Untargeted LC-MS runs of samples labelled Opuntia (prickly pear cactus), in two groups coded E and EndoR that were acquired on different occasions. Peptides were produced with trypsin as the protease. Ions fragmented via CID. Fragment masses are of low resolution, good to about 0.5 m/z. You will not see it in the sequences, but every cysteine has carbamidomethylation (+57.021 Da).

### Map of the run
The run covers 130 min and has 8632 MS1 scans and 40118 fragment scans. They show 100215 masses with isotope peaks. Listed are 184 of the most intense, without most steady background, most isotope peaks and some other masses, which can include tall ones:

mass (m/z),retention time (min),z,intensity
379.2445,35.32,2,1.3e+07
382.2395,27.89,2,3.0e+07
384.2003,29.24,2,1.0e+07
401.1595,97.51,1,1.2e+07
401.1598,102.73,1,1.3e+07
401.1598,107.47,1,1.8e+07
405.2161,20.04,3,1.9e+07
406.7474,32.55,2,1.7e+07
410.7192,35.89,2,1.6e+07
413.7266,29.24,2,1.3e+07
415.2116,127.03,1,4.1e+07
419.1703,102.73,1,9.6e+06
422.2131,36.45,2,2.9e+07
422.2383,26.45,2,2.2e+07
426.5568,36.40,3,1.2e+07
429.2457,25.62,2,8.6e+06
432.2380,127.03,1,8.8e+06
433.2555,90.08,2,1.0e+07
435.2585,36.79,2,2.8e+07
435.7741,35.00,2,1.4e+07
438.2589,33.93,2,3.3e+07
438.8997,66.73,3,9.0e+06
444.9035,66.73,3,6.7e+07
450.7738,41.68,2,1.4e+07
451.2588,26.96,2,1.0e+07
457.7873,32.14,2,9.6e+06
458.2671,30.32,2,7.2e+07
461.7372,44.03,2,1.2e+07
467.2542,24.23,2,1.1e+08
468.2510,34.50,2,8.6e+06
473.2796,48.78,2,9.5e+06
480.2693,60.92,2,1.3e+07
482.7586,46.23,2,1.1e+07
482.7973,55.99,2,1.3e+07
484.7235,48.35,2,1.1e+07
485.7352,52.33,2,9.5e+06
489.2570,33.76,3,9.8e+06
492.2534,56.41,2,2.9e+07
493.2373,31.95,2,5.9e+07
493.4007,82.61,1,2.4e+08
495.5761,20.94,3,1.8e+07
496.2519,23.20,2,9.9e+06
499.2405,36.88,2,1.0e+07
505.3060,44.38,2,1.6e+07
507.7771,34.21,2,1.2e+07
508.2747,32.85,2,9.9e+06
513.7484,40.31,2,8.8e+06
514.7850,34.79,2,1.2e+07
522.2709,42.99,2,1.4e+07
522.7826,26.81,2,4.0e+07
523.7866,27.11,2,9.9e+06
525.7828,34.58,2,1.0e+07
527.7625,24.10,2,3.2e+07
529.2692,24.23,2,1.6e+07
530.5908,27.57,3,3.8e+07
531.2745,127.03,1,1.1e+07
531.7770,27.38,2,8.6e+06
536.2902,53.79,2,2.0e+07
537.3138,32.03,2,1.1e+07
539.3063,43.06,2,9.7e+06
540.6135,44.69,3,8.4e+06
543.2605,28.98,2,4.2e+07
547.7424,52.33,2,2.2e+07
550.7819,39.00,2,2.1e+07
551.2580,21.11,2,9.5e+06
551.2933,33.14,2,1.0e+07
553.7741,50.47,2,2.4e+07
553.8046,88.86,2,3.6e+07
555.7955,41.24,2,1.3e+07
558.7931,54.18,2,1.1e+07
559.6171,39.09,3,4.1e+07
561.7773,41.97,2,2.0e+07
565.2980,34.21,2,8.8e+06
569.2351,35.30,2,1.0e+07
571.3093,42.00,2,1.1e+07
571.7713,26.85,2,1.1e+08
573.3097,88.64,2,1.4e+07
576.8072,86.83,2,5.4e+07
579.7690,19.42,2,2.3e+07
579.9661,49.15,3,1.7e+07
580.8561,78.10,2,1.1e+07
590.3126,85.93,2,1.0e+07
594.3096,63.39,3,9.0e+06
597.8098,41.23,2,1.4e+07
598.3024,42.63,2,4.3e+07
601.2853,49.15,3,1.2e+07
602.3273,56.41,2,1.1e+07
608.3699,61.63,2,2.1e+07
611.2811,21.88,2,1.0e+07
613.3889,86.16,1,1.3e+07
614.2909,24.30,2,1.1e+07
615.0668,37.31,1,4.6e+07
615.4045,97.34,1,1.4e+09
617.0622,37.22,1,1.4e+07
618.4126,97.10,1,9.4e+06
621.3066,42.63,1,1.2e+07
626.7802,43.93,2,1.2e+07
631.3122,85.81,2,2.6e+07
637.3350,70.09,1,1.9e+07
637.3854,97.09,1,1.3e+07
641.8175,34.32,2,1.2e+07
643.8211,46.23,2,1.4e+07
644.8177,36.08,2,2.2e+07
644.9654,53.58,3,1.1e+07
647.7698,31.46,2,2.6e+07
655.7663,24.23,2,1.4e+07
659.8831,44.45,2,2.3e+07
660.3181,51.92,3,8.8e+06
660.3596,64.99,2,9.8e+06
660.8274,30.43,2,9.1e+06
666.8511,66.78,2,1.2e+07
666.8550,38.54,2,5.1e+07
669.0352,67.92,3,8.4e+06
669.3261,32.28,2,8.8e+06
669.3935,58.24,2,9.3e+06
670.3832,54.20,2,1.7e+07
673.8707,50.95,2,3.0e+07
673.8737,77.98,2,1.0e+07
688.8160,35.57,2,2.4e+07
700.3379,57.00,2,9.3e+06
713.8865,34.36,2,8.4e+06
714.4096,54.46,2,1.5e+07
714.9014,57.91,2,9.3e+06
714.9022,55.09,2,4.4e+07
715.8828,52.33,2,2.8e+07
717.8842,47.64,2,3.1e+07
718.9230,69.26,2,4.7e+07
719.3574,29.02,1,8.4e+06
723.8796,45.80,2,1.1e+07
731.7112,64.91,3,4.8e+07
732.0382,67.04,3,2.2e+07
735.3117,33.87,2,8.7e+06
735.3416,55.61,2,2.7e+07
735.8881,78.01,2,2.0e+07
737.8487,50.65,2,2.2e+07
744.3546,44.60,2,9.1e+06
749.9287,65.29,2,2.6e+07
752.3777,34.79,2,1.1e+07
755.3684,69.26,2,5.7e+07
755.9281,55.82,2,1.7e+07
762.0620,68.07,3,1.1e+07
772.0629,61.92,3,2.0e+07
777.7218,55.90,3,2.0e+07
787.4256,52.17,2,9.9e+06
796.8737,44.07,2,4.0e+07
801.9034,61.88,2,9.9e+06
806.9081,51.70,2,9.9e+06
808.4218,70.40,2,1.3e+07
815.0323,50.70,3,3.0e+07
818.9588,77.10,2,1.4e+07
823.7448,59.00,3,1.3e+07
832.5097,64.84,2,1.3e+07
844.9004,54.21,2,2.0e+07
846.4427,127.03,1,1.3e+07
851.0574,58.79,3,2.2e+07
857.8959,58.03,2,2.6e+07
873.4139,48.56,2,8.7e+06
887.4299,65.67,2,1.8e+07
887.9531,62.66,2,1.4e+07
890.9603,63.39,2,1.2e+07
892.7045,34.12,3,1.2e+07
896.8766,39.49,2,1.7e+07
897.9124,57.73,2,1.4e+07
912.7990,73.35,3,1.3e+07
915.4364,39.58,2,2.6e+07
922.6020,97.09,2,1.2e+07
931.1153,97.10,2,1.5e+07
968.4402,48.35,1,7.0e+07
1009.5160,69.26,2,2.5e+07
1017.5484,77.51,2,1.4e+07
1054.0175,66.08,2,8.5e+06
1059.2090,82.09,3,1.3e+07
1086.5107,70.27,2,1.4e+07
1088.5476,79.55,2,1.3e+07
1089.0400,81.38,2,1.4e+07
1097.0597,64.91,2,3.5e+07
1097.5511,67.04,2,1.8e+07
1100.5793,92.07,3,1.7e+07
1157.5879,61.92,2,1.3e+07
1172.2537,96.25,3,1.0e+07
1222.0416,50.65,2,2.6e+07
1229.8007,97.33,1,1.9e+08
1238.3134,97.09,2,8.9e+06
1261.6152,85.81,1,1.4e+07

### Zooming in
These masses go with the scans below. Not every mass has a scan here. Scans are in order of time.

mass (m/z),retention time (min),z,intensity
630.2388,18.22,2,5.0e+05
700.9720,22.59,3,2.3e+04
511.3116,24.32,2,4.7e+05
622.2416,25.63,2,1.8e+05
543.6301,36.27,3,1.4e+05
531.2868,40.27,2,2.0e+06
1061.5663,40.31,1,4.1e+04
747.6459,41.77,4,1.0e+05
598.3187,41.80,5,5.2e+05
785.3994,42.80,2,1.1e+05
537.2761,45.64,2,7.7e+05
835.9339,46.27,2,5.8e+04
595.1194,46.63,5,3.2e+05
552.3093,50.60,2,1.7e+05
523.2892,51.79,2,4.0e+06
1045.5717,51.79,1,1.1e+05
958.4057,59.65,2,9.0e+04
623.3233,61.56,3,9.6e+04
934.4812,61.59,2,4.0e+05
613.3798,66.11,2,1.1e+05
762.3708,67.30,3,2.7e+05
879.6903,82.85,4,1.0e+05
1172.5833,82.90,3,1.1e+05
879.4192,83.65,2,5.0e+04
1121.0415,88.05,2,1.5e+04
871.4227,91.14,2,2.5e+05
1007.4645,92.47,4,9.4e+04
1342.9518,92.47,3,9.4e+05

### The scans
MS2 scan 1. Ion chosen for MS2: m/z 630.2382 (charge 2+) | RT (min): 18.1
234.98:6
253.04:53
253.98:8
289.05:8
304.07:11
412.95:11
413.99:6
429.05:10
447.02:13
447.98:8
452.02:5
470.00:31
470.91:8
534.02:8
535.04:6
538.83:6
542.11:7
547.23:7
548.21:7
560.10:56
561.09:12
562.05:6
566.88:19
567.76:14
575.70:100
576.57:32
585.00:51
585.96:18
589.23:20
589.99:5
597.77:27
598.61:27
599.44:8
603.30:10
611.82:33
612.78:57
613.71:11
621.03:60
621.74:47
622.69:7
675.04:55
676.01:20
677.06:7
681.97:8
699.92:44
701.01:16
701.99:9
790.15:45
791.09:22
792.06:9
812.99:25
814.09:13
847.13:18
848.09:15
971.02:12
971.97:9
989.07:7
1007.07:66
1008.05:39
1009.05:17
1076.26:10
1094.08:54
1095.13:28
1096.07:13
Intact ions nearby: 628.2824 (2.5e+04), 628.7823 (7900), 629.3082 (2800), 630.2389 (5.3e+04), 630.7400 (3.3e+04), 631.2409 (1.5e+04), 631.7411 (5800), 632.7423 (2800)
Peptide call: KCGTLDDGCSM(+15.99) (99%)
Matched peaks: 234.98 [y2-H2O], 253.04 [y2], 289.05 [b2], 412.95 [y3], 429.05 [b4-H2O], 447.02 [b4], 452.02 [y4-H2O], 470.00 [y4], 470.91 [y4 isotope], 542.11 [b5-H2O], 560.10 [b5], 561.09 [b5 isotope], 566.88 [y5-H2O], 585.00 [y5], 585.96 [y5 isotope], 621.03 [p-H2O²⁺], 675.04 [b6], 676.01 [b6 isotope], 681.97 [y6-H2O], 699.92 [y6], 701.01 [y6 isotope], 790.15 [b7], 791.09 [b7 isotope], 812.99 [y7], 814.09 [y7 isotope], 847.13 [b8], 971.02 [y9], 971.97 [y9 isotope], 989.07 [b9-H2O], 1007.07 [b9], 1008.05 [b9 isotope], 1076.26 [b10-H2O], 1094.08 [b10], 1095.13 [b10 isotope]

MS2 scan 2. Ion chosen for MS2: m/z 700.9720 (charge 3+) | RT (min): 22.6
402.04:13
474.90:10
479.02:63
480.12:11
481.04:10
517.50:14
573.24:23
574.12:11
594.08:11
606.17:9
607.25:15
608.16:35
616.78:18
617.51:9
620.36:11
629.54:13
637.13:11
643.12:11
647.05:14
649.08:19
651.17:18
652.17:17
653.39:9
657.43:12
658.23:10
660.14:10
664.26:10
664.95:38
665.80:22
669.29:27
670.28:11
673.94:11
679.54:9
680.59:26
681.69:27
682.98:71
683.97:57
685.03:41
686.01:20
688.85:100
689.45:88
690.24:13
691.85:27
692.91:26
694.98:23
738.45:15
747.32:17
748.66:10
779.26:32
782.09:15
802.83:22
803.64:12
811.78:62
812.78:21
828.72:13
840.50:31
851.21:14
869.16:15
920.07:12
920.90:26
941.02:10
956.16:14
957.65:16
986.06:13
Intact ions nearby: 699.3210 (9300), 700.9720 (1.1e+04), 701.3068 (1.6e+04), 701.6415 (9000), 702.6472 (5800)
Peptide call: KTEDEQTEAISSSSEGCSR (99%)
Matched peaks: 479.02 [y4], 480.12 [y4 isotope], 573.24 [b10²⁺], 608.16 [y5], 616.78 [b11²⁺], 660.14 [b12²⁺], 747.32 [b14²⁺], 782.09 [y7], 811.78 [b15²⁺], 840.50 [b16²⁺], 869.16 [y8], 956.16 [y9]

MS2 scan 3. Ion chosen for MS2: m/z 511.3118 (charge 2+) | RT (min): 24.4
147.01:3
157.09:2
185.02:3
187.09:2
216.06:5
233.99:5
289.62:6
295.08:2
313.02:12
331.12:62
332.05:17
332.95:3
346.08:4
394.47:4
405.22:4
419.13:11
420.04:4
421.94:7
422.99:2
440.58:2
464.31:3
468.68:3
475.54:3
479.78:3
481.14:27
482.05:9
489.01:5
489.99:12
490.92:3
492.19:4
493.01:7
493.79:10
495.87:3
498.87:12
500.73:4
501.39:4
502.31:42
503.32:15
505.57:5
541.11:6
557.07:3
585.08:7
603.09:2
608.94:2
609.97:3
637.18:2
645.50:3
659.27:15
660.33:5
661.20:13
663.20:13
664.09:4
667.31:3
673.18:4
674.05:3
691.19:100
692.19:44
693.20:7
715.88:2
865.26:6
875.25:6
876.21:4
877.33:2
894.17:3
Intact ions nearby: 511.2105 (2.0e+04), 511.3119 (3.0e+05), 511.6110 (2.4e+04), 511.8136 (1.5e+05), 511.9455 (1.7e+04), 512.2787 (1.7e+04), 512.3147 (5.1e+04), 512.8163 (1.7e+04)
Peptide call: RPLNPLPSK (99%)
Matched peaks: 147.01 [y1], 233.99 [y2], 313.02 [y3-H2O], 331.12 [y3], 481.14 [b4], 482.05 [b4 isotope], 502.31 [p-H2O²⁺], 541.11 [y5], 637.18 [y6-H2O], 663.20 [a6], 673.18 [b6-H2O], 691.19 [b6], 692.19 [b6 isotope], 865.26 [y8], 875.25 [b8], 876.21 [b8 isotope]

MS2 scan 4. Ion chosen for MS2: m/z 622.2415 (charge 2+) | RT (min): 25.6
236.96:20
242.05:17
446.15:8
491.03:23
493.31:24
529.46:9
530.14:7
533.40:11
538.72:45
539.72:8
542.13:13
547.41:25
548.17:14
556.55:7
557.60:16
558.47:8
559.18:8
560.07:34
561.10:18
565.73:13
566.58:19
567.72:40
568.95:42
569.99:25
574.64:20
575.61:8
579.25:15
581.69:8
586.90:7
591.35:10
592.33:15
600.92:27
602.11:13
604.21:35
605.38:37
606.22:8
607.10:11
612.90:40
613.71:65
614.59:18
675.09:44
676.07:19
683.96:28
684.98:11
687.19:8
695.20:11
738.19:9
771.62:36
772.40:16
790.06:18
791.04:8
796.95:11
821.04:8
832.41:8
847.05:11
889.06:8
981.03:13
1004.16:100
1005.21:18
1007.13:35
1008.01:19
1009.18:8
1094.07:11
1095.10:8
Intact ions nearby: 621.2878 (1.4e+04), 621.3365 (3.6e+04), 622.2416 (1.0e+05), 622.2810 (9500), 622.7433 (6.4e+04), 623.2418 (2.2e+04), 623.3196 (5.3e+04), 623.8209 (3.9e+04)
Relative to scan 1, the neutral mass is about 15.99 Da lighter. The peaks in common include that scan's b5, b6, b7, b8 and b9. Moved by the same mass: scan 1's y2 to 236.96, y5 to 568.95, y6 to 683.96, y7 to 796.95.
Peptide call: KCGTLDDGCSM (99%)
Matched peaks: 236.96 [y2], 542.13 [b5-H2O], 560.07 [b5], 568.95 [y5], 612.90 [p-H2O²⁺], 675.09 [b6], 676.07 [b6 isotope], 683.96 [y6], 684.98 [y6 isotope], 790.06 [b7], 791.04 [b7 isotope], 796.95 [y7], 847.05 [b8], 1007.13 [b9], 1008.01 [b9 isotope]

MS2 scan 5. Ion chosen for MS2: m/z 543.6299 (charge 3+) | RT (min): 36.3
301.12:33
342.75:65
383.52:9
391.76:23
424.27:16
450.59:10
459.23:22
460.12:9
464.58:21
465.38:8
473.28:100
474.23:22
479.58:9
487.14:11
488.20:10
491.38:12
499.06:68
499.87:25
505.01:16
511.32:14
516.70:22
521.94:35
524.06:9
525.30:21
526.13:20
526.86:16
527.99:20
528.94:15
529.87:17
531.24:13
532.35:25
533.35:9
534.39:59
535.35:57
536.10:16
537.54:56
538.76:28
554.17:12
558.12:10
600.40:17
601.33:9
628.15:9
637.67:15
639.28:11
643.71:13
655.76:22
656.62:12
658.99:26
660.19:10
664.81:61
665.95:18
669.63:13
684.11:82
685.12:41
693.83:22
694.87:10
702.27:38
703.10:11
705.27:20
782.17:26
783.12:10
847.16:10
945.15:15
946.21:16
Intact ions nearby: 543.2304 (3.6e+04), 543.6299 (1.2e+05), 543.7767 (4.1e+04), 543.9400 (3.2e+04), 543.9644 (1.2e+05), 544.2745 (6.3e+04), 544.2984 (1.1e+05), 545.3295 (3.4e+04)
Peptide call: RGNLIVEYPGTQPGK (95%)
Matched peaks: 301.12 [y3], 342.75 [y7²⁺], 391.76 [b7²⁺], 424.27 [y8²⁺], 473.28 [b8²⁺], 521.94 [b9²⁺], 536.10 [b5-H2O], 537.54 [p-H2O³⁺], 554.17 [b5], 664.81 [b12²⁺], 684.11 [y7], 685.12 [y7 isotope], 782.17 [b7], 783.12 [b7 isotope], 847.16 [y8]

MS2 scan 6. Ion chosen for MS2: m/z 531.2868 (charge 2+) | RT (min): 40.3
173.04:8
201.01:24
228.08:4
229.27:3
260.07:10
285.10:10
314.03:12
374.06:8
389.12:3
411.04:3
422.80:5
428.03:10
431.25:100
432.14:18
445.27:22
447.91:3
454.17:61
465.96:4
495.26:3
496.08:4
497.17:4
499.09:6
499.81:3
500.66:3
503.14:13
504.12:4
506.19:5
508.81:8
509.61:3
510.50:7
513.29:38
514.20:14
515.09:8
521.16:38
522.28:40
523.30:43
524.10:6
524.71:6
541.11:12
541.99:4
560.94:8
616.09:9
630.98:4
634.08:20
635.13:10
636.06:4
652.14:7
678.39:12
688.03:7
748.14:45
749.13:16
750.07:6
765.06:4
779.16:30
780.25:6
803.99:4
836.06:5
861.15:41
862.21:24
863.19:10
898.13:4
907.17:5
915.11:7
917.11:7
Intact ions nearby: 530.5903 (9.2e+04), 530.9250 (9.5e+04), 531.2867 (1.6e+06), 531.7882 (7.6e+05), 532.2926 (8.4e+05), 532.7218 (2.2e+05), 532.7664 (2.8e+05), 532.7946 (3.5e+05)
Peptide call: AELNIM(+15.99)NLK (99%)
Matched peaks: 173.04 [a2], 201.01 [b2], 260.07 [y2], 314.03 [b3], 374.06 [y3], 411.04 [b4-NH3], 428.03 [b4], 431.25 [y7²⁺], 503.14 [y4-H2O], 521.16 [y4], 522.28 [p-H2O²⁺], 541.11 [b5], 541.99 [b5 isotope], 634.08 [y5], 635.13 [y5 isotope], 688.03 [b6], 748.14 [y6], 749.13 [y6 isotope], 861.15 [y7], 862.21 [y7 isotope]

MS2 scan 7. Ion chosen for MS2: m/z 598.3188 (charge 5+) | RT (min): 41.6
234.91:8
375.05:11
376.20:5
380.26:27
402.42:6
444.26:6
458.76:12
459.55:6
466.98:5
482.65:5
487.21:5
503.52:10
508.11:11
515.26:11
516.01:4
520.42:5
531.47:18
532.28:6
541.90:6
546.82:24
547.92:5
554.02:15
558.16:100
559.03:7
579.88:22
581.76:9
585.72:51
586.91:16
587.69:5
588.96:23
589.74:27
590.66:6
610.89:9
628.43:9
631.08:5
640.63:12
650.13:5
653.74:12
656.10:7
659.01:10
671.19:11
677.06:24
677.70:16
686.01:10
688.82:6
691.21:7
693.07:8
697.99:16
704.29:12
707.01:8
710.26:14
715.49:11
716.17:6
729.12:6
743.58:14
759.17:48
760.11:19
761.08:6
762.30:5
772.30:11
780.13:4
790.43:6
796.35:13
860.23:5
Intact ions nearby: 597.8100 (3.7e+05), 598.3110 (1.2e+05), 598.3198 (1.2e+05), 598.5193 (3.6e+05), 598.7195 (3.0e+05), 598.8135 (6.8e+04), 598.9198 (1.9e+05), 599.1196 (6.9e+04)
Peptide call: SLNDHHVLLEGTLLKPNM(+15.99)VTPGSENKK (99%)
Matched peaks: 380.26 [y7²⁺], 458.76 [b8²⁺], 515.26 [b9²⁺ or b14³⁺], 554.02 [y10²⁺], 558.16 [y15³⁺], 579.88 [b10²⁺], 585.72 [y16-H2O³⁺], 610.89 [y17³⁺ or y11²⁺], 659.01 [b12²⁺], 704.29 [b6], 710.26 [b19³⁺], 715.49 [b13²⁺], 759.17 [y7], 760.11 [y7 isotope], 772.30 [b14²⁺], 780.13 [y14²⁺]

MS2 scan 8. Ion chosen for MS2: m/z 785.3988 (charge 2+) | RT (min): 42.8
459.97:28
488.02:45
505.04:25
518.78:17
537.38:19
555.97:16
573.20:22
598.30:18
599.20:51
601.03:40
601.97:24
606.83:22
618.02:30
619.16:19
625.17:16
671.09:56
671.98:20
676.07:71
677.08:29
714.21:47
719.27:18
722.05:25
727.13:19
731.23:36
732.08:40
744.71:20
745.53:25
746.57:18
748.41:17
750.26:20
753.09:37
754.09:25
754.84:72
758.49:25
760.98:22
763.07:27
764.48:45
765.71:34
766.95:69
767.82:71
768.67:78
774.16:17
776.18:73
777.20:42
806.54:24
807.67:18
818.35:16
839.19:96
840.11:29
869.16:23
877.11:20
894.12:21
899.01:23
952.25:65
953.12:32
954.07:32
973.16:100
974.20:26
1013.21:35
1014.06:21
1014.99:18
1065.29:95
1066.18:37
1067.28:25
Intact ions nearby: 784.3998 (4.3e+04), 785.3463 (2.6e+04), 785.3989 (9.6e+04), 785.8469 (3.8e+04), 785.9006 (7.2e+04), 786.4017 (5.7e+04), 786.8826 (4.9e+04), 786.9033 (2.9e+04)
Peptide call: YAGNVIIYGTNAEGK (90%)
Matched peaks: 488.02 [b5-NH3], 505.04 [b5], 618.02 [b6], 619.16 [y6], 676.07 [y7], 677.08 [y7 isotope], 731.23 [b7], 776.18 [p-H2O²⁺], 839.19 [y8], 840.11 [y8 isotope], 952.25 [y9], 953.12 [y9 isotope], 1065.29 [y10], 1066.18 [y10 isotope]

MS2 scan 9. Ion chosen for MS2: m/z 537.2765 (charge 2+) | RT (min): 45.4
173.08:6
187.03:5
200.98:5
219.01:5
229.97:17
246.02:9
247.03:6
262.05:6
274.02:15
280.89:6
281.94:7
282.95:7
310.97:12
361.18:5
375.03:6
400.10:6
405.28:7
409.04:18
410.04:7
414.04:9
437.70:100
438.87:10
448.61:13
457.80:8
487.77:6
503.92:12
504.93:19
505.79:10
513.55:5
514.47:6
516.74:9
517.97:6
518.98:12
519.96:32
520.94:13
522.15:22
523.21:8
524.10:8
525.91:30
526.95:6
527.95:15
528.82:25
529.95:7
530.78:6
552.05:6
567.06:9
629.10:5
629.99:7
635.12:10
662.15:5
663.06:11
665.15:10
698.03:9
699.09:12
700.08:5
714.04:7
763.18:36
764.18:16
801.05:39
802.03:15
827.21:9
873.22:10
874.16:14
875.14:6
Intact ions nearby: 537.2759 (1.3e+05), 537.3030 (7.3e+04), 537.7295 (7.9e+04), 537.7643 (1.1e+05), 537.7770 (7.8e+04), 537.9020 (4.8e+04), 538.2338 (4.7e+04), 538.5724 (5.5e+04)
Peptide call: YM(+15.99)QLLFSR (95%)
Matched peaks: 262.05 [y2], 310.97 [b2], 409.04 [y3], 410.04 [y3 isotope], 522.15 [y4], 523.21 [y4 isotope], 552.05 [b4], 635.12 [y5], 665.15 [b5], 763.18 [y6], 764.18 [y6 isotope]

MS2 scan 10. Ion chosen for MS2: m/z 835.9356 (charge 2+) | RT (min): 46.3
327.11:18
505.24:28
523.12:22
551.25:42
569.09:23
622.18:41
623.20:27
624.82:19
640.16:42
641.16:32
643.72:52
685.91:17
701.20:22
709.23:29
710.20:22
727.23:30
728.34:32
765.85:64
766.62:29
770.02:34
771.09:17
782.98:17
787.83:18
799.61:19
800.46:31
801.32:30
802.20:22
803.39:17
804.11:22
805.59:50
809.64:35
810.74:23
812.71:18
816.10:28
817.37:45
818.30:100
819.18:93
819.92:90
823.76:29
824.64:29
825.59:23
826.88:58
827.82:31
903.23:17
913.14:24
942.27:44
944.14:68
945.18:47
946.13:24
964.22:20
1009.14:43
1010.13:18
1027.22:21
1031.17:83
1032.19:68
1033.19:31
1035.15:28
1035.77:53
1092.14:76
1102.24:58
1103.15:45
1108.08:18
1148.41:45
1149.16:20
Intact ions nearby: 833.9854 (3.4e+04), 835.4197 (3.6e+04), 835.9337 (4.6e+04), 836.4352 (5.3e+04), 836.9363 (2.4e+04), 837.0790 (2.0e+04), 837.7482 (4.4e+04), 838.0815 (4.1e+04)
Peptide call: GIVVTVASPDDVDAANK (90%)
Matched peaks: 569.09 [b6], 622.18 [b7-H2O], 640.16 [b7], 701.20 [y14²⁺], 709.23 [b8-H2O], 727.23 [b8], 826.88 [p-H2O²⁺], 944.14 [y9], 945.18 [y9 isotope], 1031.17 [y10], 1032.19 [y10 isotope], 1102.24 [y11], 1103.15 [y11 isotope]

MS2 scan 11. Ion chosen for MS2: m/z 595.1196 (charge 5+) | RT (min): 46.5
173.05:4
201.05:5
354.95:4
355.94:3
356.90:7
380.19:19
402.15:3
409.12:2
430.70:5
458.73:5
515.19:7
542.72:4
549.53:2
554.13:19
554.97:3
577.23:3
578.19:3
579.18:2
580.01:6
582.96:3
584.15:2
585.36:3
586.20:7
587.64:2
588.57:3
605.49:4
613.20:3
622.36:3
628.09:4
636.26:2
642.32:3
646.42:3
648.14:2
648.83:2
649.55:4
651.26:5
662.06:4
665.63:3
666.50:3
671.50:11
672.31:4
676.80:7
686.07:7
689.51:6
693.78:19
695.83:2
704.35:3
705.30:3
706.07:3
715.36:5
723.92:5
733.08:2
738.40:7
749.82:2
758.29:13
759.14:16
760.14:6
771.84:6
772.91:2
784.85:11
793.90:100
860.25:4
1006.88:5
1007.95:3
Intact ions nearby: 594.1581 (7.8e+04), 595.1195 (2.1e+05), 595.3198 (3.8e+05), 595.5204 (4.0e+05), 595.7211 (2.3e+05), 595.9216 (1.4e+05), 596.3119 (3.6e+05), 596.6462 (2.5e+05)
Compared with scan 7, the neutral mass is about 16.00 Da lighter. Shared peaks include that scan's b6, y7 and y7²⁺.
Peptide call: SLNDHHVLLEGTLLKPNMVTPGSENKK (99%)
Matched peaks: 201.05 [b2], 380.19 [y7²⁺], 704.35 [b6], 759.14 [y7], 760.14 [y7 isotope]

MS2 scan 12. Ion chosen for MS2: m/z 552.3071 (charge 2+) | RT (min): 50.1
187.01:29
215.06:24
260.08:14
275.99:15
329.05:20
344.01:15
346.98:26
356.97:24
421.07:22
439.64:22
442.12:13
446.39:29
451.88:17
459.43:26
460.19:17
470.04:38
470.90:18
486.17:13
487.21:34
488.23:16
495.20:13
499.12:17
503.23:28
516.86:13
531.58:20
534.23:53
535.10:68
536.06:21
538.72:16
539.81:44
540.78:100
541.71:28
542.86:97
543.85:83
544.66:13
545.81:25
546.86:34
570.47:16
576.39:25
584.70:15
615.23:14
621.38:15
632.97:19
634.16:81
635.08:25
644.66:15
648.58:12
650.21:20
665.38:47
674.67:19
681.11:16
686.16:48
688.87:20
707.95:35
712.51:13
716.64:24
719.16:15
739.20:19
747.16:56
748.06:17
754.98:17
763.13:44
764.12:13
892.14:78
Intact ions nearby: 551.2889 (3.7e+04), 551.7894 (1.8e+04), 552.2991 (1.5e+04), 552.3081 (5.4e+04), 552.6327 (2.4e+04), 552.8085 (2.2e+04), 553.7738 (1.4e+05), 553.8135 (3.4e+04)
Peptide call: GEGLLSSLATR (95%)
Matched peaks: 187.01 [b2], 275.99 [y2], 329.05 [a4 or y3-H2O], 346.98 [y3], 356.97 [b4], 442.12 [y4-H2O or a5], 470.04 [b5], 542.86 [p-H2O²⁺], 546.86 [y5], 634.16 [y6], 635.08 [y6 isotope], 739.20 [b8-H2O], 747.16 [y7], 748.06 [y7 isotope]

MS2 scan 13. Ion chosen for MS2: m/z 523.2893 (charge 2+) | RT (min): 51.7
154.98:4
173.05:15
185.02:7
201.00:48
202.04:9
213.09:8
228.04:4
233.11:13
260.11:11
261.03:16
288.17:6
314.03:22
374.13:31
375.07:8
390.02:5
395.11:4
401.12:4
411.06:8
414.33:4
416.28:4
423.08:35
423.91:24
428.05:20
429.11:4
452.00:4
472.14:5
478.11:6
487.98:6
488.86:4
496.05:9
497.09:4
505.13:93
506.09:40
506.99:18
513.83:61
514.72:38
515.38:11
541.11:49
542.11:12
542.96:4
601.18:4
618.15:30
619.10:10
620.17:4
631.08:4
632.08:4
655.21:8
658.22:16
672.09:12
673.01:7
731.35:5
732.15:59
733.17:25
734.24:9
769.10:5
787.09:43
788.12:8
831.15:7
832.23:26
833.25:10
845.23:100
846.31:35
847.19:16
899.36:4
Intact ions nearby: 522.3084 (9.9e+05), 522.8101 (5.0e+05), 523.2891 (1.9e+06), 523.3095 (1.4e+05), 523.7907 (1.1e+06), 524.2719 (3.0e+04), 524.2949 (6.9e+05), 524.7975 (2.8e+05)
Compared with scan 6, this peptide measures about 15.99 Da lighter. Shared peaks include that scan's b2, b3, b4, b5, y2 and y3. Shifted by that mass: scan 6's b6 to 672.09, y4 to 505.13, y5 to 618.15, y6 to 732.15, y7 to 845.23.
Peptide call: AELNIMNLK (99%)
Matched peaks: 173.05 [a2], 201.00 [b2], 260.11 [y2], 314.03 [b3], 374.13 [y3], 375.07 [y3 isotope], 411.06 [b4-NH3], 423.08 [y7²⁺], 428.05 [b4], 429.11 [b4 isotope], 505.13 [y4], 506.09 [y4 isotope], 513.83 [p-H2O²⁺], 541.11 [b5], 542.11 [b5 isotope], 601.18 [y5-NH3], 618.15 [y5], 619.10 [y5 isotope], 655.21 [b6-NH3], 672.09 [b6], 673.01 [b6 isotope], 732.15 [y6], 733.17 [y6 isotope], 769.10 [b7-NH3], 845.23 [y7], 846.31 [y7 isotope], 899.36 [b8]

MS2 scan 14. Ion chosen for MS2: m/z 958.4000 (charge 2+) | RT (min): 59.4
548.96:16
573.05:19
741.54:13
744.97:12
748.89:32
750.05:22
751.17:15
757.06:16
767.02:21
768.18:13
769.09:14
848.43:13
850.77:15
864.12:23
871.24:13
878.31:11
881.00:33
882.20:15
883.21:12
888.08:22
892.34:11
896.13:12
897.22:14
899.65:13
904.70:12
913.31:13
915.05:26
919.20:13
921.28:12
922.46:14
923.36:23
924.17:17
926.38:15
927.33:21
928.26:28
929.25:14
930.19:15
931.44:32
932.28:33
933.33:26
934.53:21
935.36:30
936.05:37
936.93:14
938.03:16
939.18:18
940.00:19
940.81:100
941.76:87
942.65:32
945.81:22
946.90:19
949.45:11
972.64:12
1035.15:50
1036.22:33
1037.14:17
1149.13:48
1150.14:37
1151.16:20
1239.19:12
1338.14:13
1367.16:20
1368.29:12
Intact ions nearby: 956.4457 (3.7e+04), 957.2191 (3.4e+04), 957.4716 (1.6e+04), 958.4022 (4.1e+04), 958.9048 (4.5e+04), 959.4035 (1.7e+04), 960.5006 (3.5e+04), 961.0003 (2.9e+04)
Peptide call: none found

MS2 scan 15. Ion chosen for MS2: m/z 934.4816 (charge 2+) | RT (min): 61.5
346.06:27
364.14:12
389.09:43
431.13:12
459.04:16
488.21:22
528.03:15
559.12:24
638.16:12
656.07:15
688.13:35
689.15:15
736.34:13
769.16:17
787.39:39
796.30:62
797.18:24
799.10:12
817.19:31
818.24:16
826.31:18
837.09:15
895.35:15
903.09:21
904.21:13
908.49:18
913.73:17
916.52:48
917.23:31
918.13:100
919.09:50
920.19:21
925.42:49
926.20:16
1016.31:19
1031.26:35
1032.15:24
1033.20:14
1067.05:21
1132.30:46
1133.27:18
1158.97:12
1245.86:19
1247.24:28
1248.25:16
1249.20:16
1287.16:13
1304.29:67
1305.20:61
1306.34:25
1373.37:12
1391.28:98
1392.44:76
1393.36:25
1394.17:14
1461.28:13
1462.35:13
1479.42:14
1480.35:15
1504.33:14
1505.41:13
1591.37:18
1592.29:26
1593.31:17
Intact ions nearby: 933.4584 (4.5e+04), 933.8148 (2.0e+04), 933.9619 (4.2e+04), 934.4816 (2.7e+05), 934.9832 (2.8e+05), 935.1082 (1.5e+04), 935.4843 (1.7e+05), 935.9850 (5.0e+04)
Peptide call: IYSISGDTLTEEAVLEK (99%)
Matched peaks: 346.06 [b3-H2O], 364.14 [b3], 389.09 [y3], 459.04 [b4-H2O], 488.21 [y4], 559.12 [y5], 688.13 [y6], 689.15 [y6 isotope], 736.34 [b7], 796.30 [y15²⁺], 799.10 [y7-H2O], 817.19 [y7], 818.24 [y7 isotope], 837.09 [b8], 918.13 [y8], 919.09 [y8 isotope], 925.42 [p-H2O²⁺], 1031.26 [y9], 1032.15 [y9 isotope], 1132.30 [y10], 1133.27 [y10 isotope], 1247.24 [y11], 1248.25 [y11 isotope], 1304.29 [y12], 1305.20 [y12 isotope], 1373.37 [y13-H2O], 1391.28 [y13], 1392.44 [y13 isotope], 1479.42 [b14], 1480.35 [b14 isotope], 1504.33 [y14], 1505.41 [y14 isotope], 1591.37 [y15]

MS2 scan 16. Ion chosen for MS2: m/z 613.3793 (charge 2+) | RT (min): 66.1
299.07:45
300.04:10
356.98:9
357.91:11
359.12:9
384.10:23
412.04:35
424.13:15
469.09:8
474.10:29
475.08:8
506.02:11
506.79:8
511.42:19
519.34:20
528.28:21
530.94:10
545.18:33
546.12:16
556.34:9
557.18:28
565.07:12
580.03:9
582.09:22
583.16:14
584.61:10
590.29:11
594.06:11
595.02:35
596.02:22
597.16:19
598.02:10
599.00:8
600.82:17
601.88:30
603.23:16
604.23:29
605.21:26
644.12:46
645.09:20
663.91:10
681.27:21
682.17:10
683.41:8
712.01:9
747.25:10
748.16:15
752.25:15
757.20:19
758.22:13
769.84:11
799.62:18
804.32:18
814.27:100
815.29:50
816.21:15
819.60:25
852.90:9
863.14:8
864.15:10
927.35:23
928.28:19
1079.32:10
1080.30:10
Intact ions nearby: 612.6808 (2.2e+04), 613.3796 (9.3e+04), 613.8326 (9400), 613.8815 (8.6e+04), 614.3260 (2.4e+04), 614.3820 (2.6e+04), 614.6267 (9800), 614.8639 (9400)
Peptide call: LGQIGLVADLVK (99%)
Matched peaks: 299.07 [b3], 384.10 [a4], 412.04 [b4], 469.09 [b5], 474.10 [y4], 475.08 [y4 isotope], 528.28 [y10²⁺], 545.18 [y5], 546.12 [y5 isotope], 582.09 [b6], 604.23 [p-H2O²⁺], 644.12 [y6], 645.09 [y6 isotope], 681.27 [b7], 682.17 [b7 isotope], 752.25 [b8], 757.20 [y7], 814.27 [y8], 815.29 [y8 isotope], 927.35 [y9]

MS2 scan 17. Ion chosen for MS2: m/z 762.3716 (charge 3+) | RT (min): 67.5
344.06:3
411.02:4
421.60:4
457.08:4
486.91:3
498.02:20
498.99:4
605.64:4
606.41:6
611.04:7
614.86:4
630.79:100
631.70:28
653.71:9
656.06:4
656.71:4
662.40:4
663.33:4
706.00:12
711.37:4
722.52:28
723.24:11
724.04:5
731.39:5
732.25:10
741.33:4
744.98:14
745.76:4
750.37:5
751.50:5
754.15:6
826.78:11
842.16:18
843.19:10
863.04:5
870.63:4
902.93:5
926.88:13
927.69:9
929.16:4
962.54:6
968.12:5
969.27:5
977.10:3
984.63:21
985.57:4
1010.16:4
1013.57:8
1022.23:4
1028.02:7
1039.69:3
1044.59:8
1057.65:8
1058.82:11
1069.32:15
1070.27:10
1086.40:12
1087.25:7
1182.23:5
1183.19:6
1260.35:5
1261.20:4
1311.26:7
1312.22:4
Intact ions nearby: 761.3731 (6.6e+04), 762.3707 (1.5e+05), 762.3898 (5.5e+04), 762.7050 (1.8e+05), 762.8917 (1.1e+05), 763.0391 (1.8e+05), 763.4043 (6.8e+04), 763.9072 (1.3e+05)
Peptide call: LGFDEAFNYKEEPDLDAALK (99%)
Matched peaks: 614.86 [y11²⁺], 706.00 [y18³⁺], 722.52 [b12²⁺], 826.78 [y14²⁺], 926.88 [y16²⁺], 984.63 [y17²⁺], 1013.57 [b18²⁺], 1057.65 [b9 or y18²⁺], 1086.40 [y19²⁺]

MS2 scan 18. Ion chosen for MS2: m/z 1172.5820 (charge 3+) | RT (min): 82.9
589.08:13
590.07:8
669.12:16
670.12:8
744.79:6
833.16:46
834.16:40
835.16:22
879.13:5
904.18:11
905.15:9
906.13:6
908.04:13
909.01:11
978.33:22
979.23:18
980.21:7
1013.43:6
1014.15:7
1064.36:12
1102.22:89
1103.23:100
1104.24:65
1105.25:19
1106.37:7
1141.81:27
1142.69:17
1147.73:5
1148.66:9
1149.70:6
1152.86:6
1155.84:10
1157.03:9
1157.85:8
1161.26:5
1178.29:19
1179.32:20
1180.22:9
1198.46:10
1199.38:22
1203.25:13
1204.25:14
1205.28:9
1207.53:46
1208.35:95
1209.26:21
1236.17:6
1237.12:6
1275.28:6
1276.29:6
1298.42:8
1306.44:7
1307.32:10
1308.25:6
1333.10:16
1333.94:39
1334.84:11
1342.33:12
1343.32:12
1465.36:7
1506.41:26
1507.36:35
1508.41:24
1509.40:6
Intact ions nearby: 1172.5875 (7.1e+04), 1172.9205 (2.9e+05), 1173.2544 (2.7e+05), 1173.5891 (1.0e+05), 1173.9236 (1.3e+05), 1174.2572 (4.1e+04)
Peptide call: (+42.01)-SAAAAVRPLVTVQTVDSDMATDATPTAPFPDVMK (90%)
Matched peaks: 589.08 [y5], 669.12 [b7], 670.12 [b7 isotope], 833.16 [y7], 879.13 [b9], 904.18 [y8 or y17²⁺], 978.33 [b10], 1013.43 [b20²⁺], 1064.36 [b21²⁺], 1102.22 [y10], 1178.29 [b12], 1198.46 [b24-H2O²⁺], 1203.25 [y11], 1207.53 [b24²⁺], 1333.10 [b27-H2O²⁺], 1342.33 [b27²⁺], 1506.41 [b15]

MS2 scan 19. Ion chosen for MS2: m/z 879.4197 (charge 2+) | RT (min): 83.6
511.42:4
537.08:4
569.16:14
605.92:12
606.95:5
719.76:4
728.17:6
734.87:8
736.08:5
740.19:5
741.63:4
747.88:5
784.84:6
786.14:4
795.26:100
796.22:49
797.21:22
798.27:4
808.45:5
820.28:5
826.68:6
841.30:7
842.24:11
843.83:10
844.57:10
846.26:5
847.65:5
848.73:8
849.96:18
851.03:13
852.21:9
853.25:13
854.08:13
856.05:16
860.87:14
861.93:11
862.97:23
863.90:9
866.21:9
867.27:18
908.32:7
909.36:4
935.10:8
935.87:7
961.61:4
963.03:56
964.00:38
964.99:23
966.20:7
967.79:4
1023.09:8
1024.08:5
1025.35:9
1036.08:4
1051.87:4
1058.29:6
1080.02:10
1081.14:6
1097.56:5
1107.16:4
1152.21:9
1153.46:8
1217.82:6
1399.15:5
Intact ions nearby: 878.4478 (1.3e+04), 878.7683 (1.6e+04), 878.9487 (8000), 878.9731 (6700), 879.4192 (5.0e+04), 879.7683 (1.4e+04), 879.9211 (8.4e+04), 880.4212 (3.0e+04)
Peptide call: (+42.01)-M(+15.99)DDWEDIPEPLLVK (99%)
Matched peaks: 569.16 [y5], 605.92 [b4], 606.95 [b4 isotope], 734.87 [b5], 784.84 [y13²⁺], 795.26 [y7], 796.22 [y7 isotope], 849.96 [b6], 908.32 [y8], 909.36 [y8 isotope], 935.10 [a7], 963.03 [b7], 964.00 [b7 isotope]

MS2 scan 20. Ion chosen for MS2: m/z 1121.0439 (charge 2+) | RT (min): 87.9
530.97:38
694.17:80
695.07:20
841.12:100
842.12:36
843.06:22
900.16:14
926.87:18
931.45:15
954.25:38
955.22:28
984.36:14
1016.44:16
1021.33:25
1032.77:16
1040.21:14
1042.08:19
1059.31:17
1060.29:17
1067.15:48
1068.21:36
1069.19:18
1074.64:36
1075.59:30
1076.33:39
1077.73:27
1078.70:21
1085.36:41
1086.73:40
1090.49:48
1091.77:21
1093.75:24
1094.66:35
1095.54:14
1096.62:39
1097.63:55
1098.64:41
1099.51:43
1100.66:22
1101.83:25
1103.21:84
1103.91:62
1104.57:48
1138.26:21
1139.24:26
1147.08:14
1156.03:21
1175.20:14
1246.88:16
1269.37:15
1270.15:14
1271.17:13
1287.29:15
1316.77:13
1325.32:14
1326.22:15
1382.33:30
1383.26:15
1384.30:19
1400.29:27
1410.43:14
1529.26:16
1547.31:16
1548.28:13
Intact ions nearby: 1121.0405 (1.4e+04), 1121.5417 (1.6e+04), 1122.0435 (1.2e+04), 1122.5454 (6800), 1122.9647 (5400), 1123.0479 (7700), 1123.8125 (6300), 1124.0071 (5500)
Peptide call: SITGEWNEWALLFYNQNR (70%)
Matched peaks: 530.97 [y4], 694.17 [y5], 695.07 [y5 isotope], 841.12 [y6], 842.12 [y6 isotope], 900.16 [b8-NH3], 954.25 [y7], 955.22 [y7 isotope], 1067.15 [y8], 1068.21 [y8 isotope], 1103.21 [b9], 1138.26 [y9], 1269.37 [b11-H2O], 1287.29 [b11], 1382.33 [b12-H2O], 1383.26 [b12-H2O isotope], 1400.29 [b12], 1547.31 [b13], 1548.28 [b13 isotope]

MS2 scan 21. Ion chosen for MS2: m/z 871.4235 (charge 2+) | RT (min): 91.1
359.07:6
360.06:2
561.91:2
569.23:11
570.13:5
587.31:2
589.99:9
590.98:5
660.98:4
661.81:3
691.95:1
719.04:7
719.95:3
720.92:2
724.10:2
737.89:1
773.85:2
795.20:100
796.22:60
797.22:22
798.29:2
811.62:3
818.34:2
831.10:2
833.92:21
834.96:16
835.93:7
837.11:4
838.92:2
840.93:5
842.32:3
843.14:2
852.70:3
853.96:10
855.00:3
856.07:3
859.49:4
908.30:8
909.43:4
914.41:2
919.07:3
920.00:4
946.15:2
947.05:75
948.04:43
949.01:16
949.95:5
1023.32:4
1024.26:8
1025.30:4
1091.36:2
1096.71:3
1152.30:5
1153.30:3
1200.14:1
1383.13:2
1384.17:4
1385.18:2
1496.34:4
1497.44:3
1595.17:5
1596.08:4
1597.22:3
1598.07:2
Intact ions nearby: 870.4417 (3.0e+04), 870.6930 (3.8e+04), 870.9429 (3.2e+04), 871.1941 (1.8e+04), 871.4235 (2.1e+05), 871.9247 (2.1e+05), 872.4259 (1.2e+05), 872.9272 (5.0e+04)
Compared with scan 19, the neutral mass is about 15.99 Da lighter. The peaks in common include scan 19's y5, y7 and y8. Moved by the same mass: scan 19's b4 to 589.99, b5 to 719.04, b6 to 833.92, b7 to 947.05.
Peptide call: (+42.01)-MDDWEDIPEPLLVK (99%)
Matched peaks: 359.07 [y3], 569.23 [y5], 570.13 [y5 isotope], 589.99 [b4], 590.98 [b4 isotope], 719.04 [b5], 719.95 [b5 isotope], 795.20 [y7], 796.22 [y7 isotope], 833.92 [b6], 908.30 [y8], 909.43 [y8 isotope], 919.07 [a7], 947.05 [b7], 948.04 [b7 isotope], 1023.32 [y9], 1152.30 [y10], 1153.30 [y10 isotope], 1383.13 [b11], 1496.34 [b12], 1497.44 [b12 isotope]

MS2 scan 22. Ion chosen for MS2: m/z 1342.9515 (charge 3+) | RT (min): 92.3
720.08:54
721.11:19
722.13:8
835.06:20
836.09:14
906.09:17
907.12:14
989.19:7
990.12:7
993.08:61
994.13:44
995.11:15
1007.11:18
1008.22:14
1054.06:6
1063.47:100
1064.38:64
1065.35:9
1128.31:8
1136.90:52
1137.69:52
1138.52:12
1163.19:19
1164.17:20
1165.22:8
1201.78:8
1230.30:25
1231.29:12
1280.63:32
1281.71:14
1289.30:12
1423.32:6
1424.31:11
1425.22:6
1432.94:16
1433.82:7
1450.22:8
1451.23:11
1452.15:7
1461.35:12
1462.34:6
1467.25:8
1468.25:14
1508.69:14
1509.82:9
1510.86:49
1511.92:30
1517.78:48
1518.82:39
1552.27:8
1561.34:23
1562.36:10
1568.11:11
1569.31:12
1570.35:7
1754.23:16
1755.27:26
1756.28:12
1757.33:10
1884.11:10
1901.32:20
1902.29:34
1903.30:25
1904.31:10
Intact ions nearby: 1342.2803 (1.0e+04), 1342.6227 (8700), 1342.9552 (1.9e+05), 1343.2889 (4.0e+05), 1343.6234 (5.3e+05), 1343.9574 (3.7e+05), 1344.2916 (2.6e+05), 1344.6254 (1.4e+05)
Peptide call: FLGPFSEQTPSYLTGEFPGDYGWDTAGLSADPETFAR (90%)
Matched peaks: 720.08 [y6], 721.11 [y6 isotope], 835.06 [y7], 906.09 [y8 or b8], 989.19 [b9-H2O], 990.12 [b9-NH3], 993.08 [y9], 994.13 [y9 isotope], 1007.11 [b9], 1008.22 [b9 isotope], 1054.06 [y20-H2O²⁺], 1063.47 [y20²⁺], 1136.90 [y21²⁺], 1163.19 [y11], 1201.78 [y22²⁺], 1230.30 [y23²⁺], 1280.63 [y24²⁺], 1289.30 [b23²⁺], 1423.32 [b26-H2O²⁺], 1432.94 [b26²⁺], 1450.22 [y14], 1467.25 [b13], 1510.86 [y28²⁺], 1517.78 [b28²⁺], 1561.34 [y29²⁺ or b29²⁺], 1884.11 [y35²⁺]

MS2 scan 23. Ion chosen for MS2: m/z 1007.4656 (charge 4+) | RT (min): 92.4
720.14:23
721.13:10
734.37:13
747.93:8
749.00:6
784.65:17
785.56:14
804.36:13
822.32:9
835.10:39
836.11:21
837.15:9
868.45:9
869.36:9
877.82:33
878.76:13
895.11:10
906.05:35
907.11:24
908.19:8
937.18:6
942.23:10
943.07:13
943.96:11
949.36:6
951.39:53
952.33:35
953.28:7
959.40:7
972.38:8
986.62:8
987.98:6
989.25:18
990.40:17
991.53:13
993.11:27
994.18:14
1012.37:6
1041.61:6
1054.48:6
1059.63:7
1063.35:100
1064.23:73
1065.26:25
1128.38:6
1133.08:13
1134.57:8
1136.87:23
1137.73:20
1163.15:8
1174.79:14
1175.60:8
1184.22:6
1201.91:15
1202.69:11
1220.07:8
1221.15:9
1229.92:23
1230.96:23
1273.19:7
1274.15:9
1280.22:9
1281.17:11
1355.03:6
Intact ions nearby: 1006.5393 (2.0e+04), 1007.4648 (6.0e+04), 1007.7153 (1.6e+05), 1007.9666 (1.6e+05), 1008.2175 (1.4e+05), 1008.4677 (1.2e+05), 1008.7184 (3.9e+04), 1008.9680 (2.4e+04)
The same neutral mass as scan 22, in a different charge state and at about the same time. Recurring here: that scan's y6, y7, y9, y11, y20²⁺, y21²⁺ and y23²⁺.
Peptide call: FLGPFSEQTPSYLTGEFPGDYGWDTAGLSADPETFAR (90%)
Matched peaks: 720.14 [y6], 721.13 [y6 isotope], 835.10 [y7], 836.11 [y7 isotope], 877.82 [b16²⁺], 906.05 [y8 or b8], 951.39 [b17²⁺], 989.25 [b9-H2O], 993.11 [y9], 994.18 [y9 isotope], 1063.35 [y20²⁺], 1136.87 [y21²⁺], 1163.15 [y11], 1229.92 [y23²⁺]

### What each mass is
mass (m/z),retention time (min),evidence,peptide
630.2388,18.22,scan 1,KCGTLDDGCSM(+15.99)
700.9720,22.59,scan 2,KTEDEQTEAISSSSEGCSR
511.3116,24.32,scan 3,RPLNPLPSK
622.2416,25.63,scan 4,KCGTLDDGCSM
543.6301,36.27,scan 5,RGNLIVEYPGTQPGK
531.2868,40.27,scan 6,AELNIM(+15.99)NLK
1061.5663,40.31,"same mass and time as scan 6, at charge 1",AELNIM(+15.99)NLK
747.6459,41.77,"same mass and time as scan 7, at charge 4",SLNDHHVLLEGTLLKPNM(+15.99)VTPGSENKK
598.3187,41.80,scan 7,SLNDHHVLLEGTLLKPNM(+15.99)VTPGSENKK
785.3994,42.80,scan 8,YAGNVIIYGTNAEGK
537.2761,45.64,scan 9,YM(+15.99)QLLFSR
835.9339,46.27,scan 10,GIVVTVASPDDVDAANK
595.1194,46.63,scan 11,SLNDHHVLLEGTLLKPNMVTPGSENKK
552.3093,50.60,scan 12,GEGLLSSLATR
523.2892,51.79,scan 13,AELNIMNLK
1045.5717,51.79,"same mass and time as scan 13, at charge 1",AELNIMNLK
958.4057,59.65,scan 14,unassigned
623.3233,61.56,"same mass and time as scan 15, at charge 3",IYSISGDTLTEEAVLEK
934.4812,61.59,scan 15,IYSISGDTLTEEAVLEK
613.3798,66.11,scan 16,LGQIGLVADLVK
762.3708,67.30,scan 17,LGFDEAFNYKEEPDLDAALK
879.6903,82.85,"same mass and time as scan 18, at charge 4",(+42.01)-SAAAAVRPLVTVQTVDSDMATDATPTAPFPDVMK
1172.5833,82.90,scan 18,(+42.01)-SAAAAVRPLVTVQTVDSDMATDATPTAPFPDVMK
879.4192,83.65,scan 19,(+42.01)-M(+15.99)DDWEDIPEPLLVK
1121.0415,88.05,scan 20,SITGEWNEWALLFYNQNR (uncertain)
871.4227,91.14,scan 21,(+42.01)-MDDWEDIPEPLLVK
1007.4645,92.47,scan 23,FLGPFSEQTPSYLTGEFPGDYGWDTAGLSADPETFAR
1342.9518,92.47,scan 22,FLGPFSEQTPSYLTGEFPGDYGWDTAGLSADPETFAR